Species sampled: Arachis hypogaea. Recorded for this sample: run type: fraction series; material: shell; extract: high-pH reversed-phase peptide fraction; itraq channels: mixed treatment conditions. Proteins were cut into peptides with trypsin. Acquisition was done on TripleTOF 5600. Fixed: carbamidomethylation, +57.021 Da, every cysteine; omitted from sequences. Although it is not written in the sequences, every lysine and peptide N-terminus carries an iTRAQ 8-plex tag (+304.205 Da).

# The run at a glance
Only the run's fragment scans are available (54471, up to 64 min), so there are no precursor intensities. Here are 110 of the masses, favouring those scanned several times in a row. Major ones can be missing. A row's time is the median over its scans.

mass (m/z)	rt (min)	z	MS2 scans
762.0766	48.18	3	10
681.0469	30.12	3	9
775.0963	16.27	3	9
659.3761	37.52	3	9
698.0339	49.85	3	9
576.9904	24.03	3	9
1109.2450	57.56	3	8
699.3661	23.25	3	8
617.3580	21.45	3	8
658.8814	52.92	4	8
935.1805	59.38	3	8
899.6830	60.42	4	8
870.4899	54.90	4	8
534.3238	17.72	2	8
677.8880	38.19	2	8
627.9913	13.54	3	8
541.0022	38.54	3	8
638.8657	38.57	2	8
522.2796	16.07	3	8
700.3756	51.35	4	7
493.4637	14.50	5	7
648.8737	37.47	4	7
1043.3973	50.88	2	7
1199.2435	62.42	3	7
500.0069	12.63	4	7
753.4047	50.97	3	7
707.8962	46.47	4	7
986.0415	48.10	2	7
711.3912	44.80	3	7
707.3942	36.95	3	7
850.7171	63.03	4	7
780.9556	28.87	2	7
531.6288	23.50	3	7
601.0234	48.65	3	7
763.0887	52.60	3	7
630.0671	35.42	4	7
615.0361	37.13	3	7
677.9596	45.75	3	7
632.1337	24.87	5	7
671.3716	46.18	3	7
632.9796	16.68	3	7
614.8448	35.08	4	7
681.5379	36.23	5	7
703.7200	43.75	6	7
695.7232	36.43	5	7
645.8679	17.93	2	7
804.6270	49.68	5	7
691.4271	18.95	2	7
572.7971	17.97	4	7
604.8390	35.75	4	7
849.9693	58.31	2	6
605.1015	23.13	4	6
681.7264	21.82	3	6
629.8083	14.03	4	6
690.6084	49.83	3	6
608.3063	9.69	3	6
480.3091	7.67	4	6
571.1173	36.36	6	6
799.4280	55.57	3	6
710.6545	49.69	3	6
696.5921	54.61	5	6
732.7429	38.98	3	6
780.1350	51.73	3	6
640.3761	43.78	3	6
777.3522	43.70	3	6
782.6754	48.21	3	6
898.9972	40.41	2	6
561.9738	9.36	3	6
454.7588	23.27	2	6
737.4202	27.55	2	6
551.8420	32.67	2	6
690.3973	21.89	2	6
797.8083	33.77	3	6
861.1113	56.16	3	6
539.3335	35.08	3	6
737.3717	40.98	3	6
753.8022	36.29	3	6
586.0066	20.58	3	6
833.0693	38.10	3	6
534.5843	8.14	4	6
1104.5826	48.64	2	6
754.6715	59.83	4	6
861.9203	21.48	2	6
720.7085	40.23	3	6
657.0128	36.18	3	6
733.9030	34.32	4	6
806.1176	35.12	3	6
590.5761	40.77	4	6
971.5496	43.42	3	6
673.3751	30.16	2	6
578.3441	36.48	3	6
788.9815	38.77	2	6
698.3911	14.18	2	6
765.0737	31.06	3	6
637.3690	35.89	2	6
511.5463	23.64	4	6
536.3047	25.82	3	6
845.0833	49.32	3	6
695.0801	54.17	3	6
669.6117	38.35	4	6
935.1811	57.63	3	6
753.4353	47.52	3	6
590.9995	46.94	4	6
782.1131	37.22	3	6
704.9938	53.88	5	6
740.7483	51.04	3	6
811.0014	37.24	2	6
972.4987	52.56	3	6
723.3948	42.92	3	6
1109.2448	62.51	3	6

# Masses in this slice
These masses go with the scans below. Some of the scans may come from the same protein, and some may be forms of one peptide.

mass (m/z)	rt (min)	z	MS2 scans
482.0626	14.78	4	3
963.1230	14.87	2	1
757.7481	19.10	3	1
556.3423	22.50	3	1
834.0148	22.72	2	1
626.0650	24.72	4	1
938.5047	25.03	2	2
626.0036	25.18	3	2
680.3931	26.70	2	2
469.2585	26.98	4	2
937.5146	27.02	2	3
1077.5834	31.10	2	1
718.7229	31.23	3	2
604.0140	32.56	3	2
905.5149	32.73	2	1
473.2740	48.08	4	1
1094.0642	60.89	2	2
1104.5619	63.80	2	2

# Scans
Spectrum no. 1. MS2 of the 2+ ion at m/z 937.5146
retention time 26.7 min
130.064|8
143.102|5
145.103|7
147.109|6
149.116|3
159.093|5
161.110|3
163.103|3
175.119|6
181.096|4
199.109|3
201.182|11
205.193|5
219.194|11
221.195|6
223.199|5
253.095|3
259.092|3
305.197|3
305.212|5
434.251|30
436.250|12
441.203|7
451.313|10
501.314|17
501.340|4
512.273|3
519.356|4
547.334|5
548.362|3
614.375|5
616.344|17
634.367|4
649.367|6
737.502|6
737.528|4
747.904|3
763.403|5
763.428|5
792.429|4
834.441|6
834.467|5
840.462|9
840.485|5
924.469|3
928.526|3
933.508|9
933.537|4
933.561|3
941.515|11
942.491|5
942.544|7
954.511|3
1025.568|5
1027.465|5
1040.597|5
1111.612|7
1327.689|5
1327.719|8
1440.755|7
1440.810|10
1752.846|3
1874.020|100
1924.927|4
Peak labels:
434.251,b1
501.314,y5
616.344,y6
941.515,y9
933.508,b6
1111.612,y11
1440.755,y14
834.441,b5
175.119,y1
547.334,b2
305.212,whole tag
763.403,b4
1327.689,y13
634.367,b3
512.273,y10-NH3^2+
924.469,y9-NH3
Suggested sequence: EISEAVPIDDVAGVR, probability 99%

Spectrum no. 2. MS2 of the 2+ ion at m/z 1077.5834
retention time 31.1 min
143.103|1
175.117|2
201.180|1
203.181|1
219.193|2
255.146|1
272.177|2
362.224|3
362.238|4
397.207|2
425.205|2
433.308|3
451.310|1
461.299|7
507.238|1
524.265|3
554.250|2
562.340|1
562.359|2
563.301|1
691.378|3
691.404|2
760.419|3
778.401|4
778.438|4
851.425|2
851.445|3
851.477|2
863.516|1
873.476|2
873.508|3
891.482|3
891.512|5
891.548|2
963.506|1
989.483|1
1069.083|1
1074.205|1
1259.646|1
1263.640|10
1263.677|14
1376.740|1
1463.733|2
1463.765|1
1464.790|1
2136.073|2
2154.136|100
Peak labels:
1263.640,y11
461.299,b2
891.512,b6
778.438,b5
362.238,b1
760.419,b5-H2O
433.308,a2
873.508,b6-H2O
691.404,b4
175.117,y1
272.177,y2
562.359,b3
563.301,y4
1376.740,y12
255.146,y2-NH3
1463.765,y13
863.516,a6
1069.083,precursor-NH3^2+
963.506,y8-H2O
Suggested sequence: GVTESIPANSFLAYQPR, probability 99%

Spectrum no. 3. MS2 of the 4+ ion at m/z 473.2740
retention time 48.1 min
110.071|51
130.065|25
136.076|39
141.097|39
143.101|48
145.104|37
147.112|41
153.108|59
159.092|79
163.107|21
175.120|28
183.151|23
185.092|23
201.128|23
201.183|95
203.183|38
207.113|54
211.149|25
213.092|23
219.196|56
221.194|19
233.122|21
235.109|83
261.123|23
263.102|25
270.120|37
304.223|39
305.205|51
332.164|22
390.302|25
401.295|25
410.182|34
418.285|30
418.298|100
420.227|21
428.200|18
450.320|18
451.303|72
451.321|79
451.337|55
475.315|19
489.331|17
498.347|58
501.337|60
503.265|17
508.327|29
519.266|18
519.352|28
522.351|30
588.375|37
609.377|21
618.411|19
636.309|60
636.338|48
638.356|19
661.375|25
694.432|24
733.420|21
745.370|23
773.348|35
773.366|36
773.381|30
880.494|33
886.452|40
Peak labels: no ion series assigned
Suggested sequence: unknown

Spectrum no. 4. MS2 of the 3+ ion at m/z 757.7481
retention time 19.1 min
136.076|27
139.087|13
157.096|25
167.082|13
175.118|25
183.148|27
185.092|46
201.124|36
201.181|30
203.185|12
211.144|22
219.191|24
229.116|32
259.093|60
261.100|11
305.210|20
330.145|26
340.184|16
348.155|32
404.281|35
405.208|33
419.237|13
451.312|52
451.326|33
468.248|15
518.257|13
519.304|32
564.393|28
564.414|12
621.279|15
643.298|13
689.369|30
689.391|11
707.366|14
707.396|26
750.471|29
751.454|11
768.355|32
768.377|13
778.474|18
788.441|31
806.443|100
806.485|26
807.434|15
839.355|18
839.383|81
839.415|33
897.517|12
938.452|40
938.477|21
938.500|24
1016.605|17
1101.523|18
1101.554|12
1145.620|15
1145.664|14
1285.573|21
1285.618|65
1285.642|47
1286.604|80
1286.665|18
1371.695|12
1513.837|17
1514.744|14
Peak labels:
806.443,b5
451.312,y1
404.281,b1
519.304,b2
788.441,b5-H2O
689.369,b4-H2O
750.471,y4
564.393,y2
707.396,b4
305.210,whole tag
1016.605,b7
340.184,internal-PIE
1145.620,b8
897.517,y5
Suggested sequence: VDTSVPIEQTM(ox)GELK, probability 99%

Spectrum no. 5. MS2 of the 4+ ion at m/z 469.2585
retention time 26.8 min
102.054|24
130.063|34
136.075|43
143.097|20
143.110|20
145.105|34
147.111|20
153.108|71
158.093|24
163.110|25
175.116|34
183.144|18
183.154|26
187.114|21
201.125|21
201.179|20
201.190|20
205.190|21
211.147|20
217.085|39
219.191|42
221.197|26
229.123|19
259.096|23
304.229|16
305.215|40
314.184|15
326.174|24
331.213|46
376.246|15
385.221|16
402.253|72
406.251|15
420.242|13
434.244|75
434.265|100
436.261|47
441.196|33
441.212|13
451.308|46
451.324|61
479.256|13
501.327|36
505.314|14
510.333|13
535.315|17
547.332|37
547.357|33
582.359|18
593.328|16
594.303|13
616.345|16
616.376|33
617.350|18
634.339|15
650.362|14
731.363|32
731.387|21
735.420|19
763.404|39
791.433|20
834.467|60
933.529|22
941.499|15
The same neutral mass as scan 1, in a different charge state and at about the same time. Shared peaks include that scan's b2, b4, b6, y1, y6 and y9.
Peak labels:
402.253,y4
834.467,b5
331.213,y3
305.215,whole tag
763.404,b4
547.332,b2
175.116,y1
441.196,internal-PIDD
731.363,y7
102.054,Imm-E
158.093,y1-NH3
933.529,b6
735.420,a4
616.345,y6
385.221,y4-NH3
314.184,y3-NH3
941.499,y9
Suggested sequence: EISEAVPIDDVAGVR, probability 99%

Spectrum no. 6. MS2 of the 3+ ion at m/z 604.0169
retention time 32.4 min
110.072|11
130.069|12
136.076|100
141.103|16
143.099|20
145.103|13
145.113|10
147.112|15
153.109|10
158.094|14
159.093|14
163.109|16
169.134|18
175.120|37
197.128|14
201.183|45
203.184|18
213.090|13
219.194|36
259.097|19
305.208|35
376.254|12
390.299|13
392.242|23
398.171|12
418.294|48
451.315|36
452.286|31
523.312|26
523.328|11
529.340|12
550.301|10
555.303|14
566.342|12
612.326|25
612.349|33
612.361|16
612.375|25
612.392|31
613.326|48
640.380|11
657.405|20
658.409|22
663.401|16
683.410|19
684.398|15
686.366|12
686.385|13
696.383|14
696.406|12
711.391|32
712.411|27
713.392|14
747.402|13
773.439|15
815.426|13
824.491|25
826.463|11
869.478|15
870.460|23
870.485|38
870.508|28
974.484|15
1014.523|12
Peak labels:
136.076,Imm-Y
175.120,y1
452.286,b1
523.312,b2
612.375,y6
158.094,y1-NH3
686.385,b3
815.426,b4
1014.523,b6
Suggested sequence: FAYEQAAIPVIAGR, probability 90%

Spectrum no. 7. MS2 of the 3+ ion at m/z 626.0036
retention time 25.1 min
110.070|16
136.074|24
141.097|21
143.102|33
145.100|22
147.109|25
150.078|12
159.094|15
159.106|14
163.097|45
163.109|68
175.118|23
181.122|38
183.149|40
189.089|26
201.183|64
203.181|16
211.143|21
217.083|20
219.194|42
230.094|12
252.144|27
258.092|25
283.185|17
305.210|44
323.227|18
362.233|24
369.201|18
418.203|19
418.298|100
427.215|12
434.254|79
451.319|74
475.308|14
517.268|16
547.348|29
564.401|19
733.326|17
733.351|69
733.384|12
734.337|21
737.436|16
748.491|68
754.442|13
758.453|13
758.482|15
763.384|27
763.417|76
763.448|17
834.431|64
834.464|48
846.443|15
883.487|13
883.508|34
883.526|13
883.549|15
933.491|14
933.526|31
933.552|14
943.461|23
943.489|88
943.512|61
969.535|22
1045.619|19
Peak labels:
943.489,y9
434.254,b1
763.417,b4
733.351,y7
834.464,b5
933.526,b6
547.348,b2
175.118,y1
418.203,y4
517.268,y5
846.443,y8
Suggested sequence: EITDAVPISEVAGDR, probability 99%

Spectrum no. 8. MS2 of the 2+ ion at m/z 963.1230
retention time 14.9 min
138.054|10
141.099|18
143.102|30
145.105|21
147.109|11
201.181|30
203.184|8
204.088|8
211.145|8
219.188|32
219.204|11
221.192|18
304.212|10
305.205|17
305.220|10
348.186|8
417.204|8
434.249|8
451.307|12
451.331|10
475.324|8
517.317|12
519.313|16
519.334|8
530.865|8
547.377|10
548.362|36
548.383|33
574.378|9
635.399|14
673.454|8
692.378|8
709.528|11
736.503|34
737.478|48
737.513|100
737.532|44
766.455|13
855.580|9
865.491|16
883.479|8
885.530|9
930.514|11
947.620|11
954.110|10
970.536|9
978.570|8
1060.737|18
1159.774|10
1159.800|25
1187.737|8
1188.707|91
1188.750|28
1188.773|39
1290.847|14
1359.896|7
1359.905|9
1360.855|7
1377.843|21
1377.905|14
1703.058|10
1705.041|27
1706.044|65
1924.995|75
Peak labels:
737.513,b1
548.362,y2
1188.750,y8
1159.800,b5
1060.737,b4
1290.847,b6
635.399,y3
766.455,y4
709.528,a1
954.110,precursor-H2O^2+
530.865,b4^2+
1360.855,b7-NH3
Suggested sequence: KPLIVMSPK, probability 95%

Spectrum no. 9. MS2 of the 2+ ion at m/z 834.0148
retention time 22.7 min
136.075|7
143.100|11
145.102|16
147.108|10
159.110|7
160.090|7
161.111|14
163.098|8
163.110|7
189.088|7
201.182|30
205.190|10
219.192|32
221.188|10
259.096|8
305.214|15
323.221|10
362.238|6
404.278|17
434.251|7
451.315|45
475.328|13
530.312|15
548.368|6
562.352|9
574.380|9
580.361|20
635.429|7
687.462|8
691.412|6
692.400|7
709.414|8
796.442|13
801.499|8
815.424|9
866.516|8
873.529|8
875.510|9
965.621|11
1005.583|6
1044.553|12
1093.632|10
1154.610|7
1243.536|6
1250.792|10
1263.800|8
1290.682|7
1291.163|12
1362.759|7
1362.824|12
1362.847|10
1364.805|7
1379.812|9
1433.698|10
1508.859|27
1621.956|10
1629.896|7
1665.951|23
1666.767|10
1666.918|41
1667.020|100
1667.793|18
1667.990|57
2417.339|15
Peak labels:
1667.020,precursor
451.315,y1
404.278,b1
1093.632,y8
574.380,b3
687.462,b4
866.516,y6
801.499,b5
Suggested sequence: VAVLNAASSVK, probability 90%

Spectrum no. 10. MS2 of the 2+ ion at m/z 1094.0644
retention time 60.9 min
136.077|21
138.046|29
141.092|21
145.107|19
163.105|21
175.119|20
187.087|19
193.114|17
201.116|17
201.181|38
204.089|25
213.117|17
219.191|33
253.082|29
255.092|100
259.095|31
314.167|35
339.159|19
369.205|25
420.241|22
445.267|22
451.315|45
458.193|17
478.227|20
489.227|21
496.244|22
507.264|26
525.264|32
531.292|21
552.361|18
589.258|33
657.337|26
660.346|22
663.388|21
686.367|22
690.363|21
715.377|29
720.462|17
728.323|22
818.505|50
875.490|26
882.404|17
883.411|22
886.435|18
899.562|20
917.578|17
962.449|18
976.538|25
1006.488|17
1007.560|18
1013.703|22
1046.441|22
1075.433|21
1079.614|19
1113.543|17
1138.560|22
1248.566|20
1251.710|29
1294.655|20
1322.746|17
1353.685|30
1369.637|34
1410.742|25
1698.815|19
Peak labels: no ion series assigned
Suggested sequence: not identified

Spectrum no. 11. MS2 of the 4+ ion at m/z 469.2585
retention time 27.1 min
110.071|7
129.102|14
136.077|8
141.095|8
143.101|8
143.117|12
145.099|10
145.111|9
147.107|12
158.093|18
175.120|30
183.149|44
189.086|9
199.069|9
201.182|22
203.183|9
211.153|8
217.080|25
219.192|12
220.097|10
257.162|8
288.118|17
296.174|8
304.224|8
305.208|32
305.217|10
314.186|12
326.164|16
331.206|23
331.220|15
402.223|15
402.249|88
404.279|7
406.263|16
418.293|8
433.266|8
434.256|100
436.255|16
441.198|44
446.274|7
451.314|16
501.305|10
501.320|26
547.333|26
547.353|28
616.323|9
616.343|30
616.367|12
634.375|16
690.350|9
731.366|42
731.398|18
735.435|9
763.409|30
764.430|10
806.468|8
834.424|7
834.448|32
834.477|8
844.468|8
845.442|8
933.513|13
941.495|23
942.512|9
Same precursor as scan 5 and at about the same time. The peaks in common include that scan's b5, b6, y1, y3, y4, y6, y7 and y9.
Peak labels:
434.256,b1
402.249,y4
441.198,internal-PIDD
731.366,y7
834.448,b5
616.343,y6
175.120,y1
763.409,b4
501.320,y5
547.333,b2
217.080,internal-SE
331.206,y3
941.495,y9
158.093,y1-NH3
288.118,internal-SEA
406.263,a1
634.375,b3
933.513,b6
616.367,b3-H2O
314.186,y3-NH3
189.086,internal-SE-CO
844.468,y8
257.162,y2-NH3
Suggested sequence: EISEAVPIDDVAGVR, probability 99%

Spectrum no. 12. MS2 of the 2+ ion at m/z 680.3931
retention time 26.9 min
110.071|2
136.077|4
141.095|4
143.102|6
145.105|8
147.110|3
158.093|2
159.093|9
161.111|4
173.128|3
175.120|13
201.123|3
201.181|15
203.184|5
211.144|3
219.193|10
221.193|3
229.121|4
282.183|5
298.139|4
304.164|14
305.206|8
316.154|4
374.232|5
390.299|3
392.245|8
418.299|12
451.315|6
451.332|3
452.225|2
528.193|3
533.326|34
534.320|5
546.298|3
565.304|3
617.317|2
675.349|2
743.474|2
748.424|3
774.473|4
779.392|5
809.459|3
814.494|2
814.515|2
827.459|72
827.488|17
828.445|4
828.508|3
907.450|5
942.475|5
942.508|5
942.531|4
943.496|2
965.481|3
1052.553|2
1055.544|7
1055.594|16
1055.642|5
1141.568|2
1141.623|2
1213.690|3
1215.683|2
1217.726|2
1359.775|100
Peak labels:
827.459,y7
533.326,b2
304.164,y2
175.120,y1
418.299,b1
282.183,internal-PLA
942.475,y8
390.299,a1
809.459,y7-H2O
546.298,y4
617.317,y5
743.474,b4
814.494,b5
158.093,y1-NH3
Suggested sequence: LDPLALEER, probability 99%

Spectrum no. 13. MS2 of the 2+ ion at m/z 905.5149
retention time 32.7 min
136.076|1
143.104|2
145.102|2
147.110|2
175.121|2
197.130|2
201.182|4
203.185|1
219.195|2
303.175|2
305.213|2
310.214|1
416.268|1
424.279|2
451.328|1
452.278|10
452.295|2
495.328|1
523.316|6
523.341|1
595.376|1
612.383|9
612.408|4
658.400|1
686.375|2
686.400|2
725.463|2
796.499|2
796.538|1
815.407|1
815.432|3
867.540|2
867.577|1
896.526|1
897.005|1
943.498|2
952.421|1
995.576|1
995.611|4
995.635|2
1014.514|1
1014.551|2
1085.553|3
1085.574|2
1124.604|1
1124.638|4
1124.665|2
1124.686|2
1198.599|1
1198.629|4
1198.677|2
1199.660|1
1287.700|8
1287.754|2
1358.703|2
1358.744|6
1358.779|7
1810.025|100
Same neutral mass as scan 6, at another charge and at about the same time. Shared peaks include that scan's b1, b2, b3, b4, b6, y1 and y6.
Peak labels:
452.278,b1
612.383,y6
1287.700,y12
1358.744,y13
523.316,b2
1198.629,b8
995.611,y10
1124.638,y11
815.432,b4
1085.553,b7
305.213,whole tag
175.121,y1
943.498,b5
424.279,a1
796.499,y8
867.540,y9
686.375,b3
303.175,y3
725.463,y7
416.268,y4
1014.514,b6
310.214,internal-IPV
897.005,precursor-NH3^2+
495.328,a2
136.076,Imm-Y
Suggested sequence: FAYEQAAIPVIAGR, probability 99%

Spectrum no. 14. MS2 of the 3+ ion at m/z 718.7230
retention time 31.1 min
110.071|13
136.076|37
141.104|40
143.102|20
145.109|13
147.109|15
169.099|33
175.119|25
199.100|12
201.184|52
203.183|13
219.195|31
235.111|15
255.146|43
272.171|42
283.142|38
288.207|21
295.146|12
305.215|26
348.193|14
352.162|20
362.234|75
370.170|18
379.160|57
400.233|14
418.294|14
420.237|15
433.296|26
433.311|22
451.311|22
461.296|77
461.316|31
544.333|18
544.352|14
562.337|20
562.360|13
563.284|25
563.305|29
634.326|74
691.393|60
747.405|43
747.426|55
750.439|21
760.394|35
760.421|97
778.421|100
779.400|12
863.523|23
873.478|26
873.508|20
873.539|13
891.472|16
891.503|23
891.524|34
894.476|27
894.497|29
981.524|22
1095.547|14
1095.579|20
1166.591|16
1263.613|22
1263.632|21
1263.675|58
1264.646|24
The same neutral mass as scan 2, at another charge and at about the same time. Recurring here: scan 2's b2, b3, b4, b5, b6, y1, y2 and y11.
Peak labels:
778.421,b5
760.421,b5-H2O
461.296,b2
362.234,b1
634.326,y5
691.393,b4
747.405,y6
255.146,y2-NH3
272.171,y2
136.076,Imm-Y
894.476,y7
175.119,y1
563.284,y4
1264.646,y11 M+1
891.503,b6
433.311,a2
981.524,y8
1263.632,y11
873.508,b6-H2O
370.170,internal-PANS
544.333,b3-H2O
1166.591,y10
1095.547,y9
348.193,internal-SFL
400.233,y3
562.360,b3
Suggested sequence: GVTESIPANSFLAYQPR, probability 99%

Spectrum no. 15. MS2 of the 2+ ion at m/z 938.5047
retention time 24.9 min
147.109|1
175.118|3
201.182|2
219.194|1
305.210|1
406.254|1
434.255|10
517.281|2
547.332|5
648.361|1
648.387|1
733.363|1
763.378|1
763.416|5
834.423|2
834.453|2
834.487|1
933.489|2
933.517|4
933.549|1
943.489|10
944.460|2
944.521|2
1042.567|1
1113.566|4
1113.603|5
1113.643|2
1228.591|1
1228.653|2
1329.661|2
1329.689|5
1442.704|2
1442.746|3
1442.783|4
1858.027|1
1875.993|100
The same neutral mass as scan 7, at another charge and at about the same time. Recurring here: scan 7's b1, b4, b5, b6, y1, y5 and y9.
Peak labels:
1875.993,precursor
434.255,b1
943.489,y9
1113.603,y11
763.416,b4
547.332,b2
933.517,b6
175.118,y1
1442.746,y14
834.453,b5
1329.661,y13
517.281,y5
1042.567,y10
648.387,b3
406.254,a1
Suggested sequence: EITDAVPISEVAGDR, probability 99%

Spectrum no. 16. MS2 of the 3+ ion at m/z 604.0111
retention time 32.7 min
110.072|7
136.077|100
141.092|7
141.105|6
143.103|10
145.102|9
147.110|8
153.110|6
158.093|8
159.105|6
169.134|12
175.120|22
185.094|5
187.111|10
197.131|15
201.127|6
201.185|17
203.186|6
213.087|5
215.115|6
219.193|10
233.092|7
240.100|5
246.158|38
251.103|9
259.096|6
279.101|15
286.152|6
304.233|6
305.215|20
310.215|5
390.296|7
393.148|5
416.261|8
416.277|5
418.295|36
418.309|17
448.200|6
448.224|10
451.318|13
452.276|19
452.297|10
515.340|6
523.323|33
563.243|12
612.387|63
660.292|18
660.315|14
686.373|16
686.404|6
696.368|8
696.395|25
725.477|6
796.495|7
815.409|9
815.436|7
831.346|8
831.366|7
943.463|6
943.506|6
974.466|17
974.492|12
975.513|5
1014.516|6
Same neutral mass as scan 13, in a different charge state and at about the same time. Recurring here: scan 13's b4, b5, b6, y1, y4, y6, y7 and y8.
Peak labels:
136.077,Imm-Y
612.387,y6
523.323,b2
175.120,y1
305.215,whole tag
452.276,b1
686.373,b3
158.093,y1-NH3
416.261,y4
815.436,b4
796.495,y8
725.477,y7
286.152,y3-NH3
1014.516,b6
515.340,y5
215.115,y2-NH3
943.506,b5
310.215,internal-IPV
Suggested sequence: FAYEQAAIPVIAGR, probability 99%

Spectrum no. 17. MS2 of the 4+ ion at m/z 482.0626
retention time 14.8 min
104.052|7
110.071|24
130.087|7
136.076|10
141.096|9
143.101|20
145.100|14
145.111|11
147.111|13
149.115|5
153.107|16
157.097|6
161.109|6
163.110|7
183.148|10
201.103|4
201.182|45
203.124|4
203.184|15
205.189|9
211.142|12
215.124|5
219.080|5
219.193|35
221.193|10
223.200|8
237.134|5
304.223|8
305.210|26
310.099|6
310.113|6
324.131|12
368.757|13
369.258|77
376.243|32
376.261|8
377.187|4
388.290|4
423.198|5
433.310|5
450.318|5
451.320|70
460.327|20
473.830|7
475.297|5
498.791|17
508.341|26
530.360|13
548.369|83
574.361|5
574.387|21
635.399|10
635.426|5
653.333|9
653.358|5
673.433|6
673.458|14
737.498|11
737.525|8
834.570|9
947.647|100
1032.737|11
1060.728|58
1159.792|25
The same neutral mass as scan 8, at another charge and at about the same time. Recurring here: that scan's b4, b5, y2 and y3.
Peak labels:
947.647,b3
548.369,y2
369.258,b1^2+
451.320,y1
1060.728,b4
305.210,whole tag
1159.792,b5
530.360,y2-H2O
211.142,internal-PL
1032.737,a4
183.148,internal-PL-CO
635.399,y3
834.570,b2
104.052,Imm-M
219.080,internal-MS
Suggested sequence: KPLIVMSPK, probability 99%

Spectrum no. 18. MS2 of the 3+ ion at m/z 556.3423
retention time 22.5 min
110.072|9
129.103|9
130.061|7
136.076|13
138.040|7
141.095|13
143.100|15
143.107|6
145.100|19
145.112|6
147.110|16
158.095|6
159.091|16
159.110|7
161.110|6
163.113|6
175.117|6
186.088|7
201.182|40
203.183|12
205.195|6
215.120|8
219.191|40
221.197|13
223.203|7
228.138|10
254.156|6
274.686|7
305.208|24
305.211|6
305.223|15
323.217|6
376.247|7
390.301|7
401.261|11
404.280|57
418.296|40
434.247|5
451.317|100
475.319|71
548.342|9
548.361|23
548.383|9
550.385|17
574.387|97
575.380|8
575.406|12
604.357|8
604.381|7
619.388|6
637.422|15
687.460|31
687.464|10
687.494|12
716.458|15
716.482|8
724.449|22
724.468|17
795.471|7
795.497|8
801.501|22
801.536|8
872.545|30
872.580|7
The same neutral mass as scan 9, at another charge and at about the same time. The peaks in common include that scan's b1, b3, b4, b5 and y1.
Peak labels:
451.317,y1
574.387,b3
475.319,b2
404.280,b1
872.545,b6
724.449,y4
801.501,b5
550.385,y2
637.422,y3
687.464,b4
795.497,y5
186.088,internal-NA
305.211,whole tag
Suggested sequence: VAVLNAASSVK, probability 90%

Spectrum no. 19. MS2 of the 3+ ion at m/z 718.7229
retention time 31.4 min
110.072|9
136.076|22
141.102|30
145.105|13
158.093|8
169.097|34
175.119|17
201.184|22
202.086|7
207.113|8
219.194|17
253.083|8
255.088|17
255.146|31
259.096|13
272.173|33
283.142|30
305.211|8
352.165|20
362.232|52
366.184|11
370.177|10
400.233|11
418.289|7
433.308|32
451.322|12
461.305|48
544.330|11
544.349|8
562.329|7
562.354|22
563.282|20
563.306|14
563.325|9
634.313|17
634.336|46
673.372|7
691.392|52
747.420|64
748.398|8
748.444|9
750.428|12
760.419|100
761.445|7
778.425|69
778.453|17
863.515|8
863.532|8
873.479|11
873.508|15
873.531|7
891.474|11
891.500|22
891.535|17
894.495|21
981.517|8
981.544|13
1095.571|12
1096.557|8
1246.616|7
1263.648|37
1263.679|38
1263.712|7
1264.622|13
The same precursor as scan 14 and at about the same time. Shared peaks include scan 14's y2, y3, y5, y6, y7, y8, y9 and y11.
Peak labels:
760.419,b5-H2O
778.425,b5
747.420,y6
362.232,b1
691.392,b4
461.305,b2
634.336,y5
1263.648,y11
169.097,internal-PA
272.173,y2
433.308,a2
255.146,y2-NH3
141.102,internal-PA-CO
283.142,internal-PAN
562.354,b3
891.500,b6
136.076,Imm-Y
894.495,y7
175.119,y1
873.508,b6-H2O
563.306,y4
1095.571,y9
750.428,a5
544.330,b3-H2O
400.233,y3
305.211,whole tag
981.517,y8
158.093,y1-NH3
863.515,a6
673.372,b4-H2O
1246.616,y11-NH3
Suggested sequence: GVTESIPANSFLAYQPR, probability 99%

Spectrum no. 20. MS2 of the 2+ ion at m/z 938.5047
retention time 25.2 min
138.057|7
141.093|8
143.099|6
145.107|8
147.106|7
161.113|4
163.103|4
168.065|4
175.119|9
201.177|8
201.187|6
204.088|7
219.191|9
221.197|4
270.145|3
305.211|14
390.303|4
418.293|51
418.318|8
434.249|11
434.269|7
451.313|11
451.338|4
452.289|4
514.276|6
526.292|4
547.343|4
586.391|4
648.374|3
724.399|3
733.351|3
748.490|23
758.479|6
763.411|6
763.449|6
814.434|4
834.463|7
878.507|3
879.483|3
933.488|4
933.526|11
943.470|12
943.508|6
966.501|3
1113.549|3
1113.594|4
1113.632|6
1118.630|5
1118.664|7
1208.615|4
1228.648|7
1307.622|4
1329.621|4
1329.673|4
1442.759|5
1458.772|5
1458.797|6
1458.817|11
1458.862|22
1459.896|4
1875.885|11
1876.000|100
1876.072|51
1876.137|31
Same precursor as scan 15 and at about the same time. Shared peaks include scan 15's b4, b5, b6, y1, y9, y11, y13 and y14.
Peak labels:
1876.000,precursor
305.211,whole tag
943.470,y9
933.526,b6
434.249,b1
175.119,y1
834.463,b5
763.411,b4
1458.797,b11
1442.759,y14
547.343,b2
1329.673,y13
1113.594,y11
733.351,y7
648.374,b3
Suggested sequence: EITDAVPISEVAGDR, probability 90%

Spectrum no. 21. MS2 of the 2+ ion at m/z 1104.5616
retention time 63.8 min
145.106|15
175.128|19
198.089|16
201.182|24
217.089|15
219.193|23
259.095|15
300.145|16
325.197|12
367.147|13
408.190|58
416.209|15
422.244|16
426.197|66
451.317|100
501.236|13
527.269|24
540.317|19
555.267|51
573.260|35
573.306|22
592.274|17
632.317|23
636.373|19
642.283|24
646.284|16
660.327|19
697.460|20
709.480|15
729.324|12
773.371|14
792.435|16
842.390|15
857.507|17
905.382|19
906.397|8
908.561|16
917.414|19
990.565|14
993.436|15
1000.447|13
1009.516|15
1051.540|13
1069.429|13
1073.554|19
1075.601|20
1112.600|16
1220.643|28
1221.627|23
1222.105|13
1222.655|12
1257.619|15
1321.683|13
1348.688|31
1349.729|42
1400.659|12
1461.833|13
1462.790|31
Peak labels: no ion series assigned
Suggested sequence: unidentified

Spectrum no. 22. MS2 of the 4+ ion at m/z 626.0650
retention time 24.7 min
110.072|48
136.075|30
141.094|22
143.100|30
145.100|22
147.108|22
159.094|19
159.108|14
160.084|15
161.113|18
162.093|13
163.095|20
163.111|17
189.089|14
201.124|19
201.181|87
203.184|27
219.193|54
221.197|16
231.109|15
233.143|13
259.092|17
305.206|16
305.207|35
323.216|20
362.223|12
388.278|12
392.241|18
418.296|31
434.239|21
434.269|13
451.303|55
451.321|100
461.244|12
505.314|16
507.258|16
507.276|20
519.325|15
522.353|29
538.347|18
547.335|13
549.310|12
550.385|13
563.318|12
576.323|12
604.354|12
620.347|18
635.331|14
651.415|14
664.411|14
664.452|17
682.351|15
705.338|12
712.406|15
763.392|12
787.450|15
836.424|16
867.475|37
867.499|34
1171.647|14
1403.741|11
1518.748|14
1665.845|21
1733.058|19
Peak labels:
451.321,y1
110.072,Imm-H
867.499,y5
434.239,y5^2+
1665.845,y12
507.276,b2
620.347,b3
392.241,b1
836.424,b5
1518.748,y11
549.310,y2-NH3
1403.741,y10
Suggested sequence: SN(deam)LSEFDDVQGHPGFDK, probability 98%

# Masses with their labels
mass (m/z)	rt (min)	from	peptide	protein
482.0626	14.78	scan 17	KPLIVMSPK	2-oxoglutarate dehydrogenase, mitochondrial (A0A445DAD3)
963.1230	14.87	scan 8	KPLIVMSPK	2-oxoglutarate dehydrogenase, mitochondrial (A0A445DAD3)
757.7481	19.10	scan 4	VDTSVPIEQTM(ox)GELK	NADP-dependent oxidoreductase domain-containing protein (A0A445CNX1)
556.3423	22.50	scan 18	VAVLNAASSVK	proline--tRNA ligase (A0A444YAZ4)
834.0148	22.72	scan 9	VAVLNAASSVK	proline--tRNA ligase (A0A444YAZ4)
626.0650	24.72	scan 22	SN(deam)LSEFDDVQGHPGFDK	2-oxoglutarate dehydrogenase, mitochondrial (A0A445DAD3)
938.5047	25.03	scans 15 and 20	EITDAVPISEVAGDR	NADP-dependent oxidoreductase domain-containing protein (A0A445CNX1)
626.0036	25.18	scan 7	EITDAVPISEVAGDR	NADP-dependent oxidoreductase domain-containing protein (A0A445CNX1)
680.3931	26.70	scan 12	LDPLALEER	2-oxoglutarate dehydrogenase, mitochondrial (A0A445DAD3)
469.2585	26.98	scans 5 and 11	EISEAVPIDDVAGVR	NADP-dependent oxidoreductase domain-containing protein (A0A445CNX1)
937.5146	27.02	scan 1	EISEAVPIDDVAGVR	NADP-dependent oxidoreductase domain-containing protein (A0A445CNX1)
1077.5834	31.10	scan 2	GVTESIPANSFLAYQPR	NADP-dependent oxidoreductase domain-containing protein (A0A445CNX1)
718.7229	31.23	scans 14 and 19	GVTESIPANSFLAYQPR	NADP-dependent oxidoreductase domain-containing protein (A0A445CNX1)
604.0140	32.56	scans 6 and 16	FAYEQAAIPVIAGR	proline--tRNA ligase (A0A444YAZ4)
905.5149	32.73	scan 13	FAYEQAAIPVIAGR	proline--tRNA ligase (A0A444YAZ4)
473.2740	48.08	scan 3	unlabelled	-
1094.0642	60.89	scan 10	unlabelled	-
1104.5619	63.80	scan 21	unlabelled	-

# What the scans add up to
- Scans 1, 2, 4, 5, 7, 11, 14, 15, 19 and 20: 4 peptides of NADP-dependent oxidoreductase domain-containing protein (Ahy_A06g027506, A0A445CNX1). These scans cover residues 137-151, 974-988, 1239-1255 and 1327-1341 of its 1361 residues.
- Scans 6, 9, 13, 16 and 18: 2 peptides of proline--tRNA ligase (Ahy_B07g086985, A0A444YAZ4). These scans cover residues 248-261 and 366-376 of its 599 residues.
- Scans 8, 12, 17 and 22: 3 peptides of 2-oxoglutarate dehydrogenase, mitochondrial (Ahy_A04g017206, A0A445DAD3). These scans cover residues 147-155, 866-874 and 884-900 of its 1051 residues.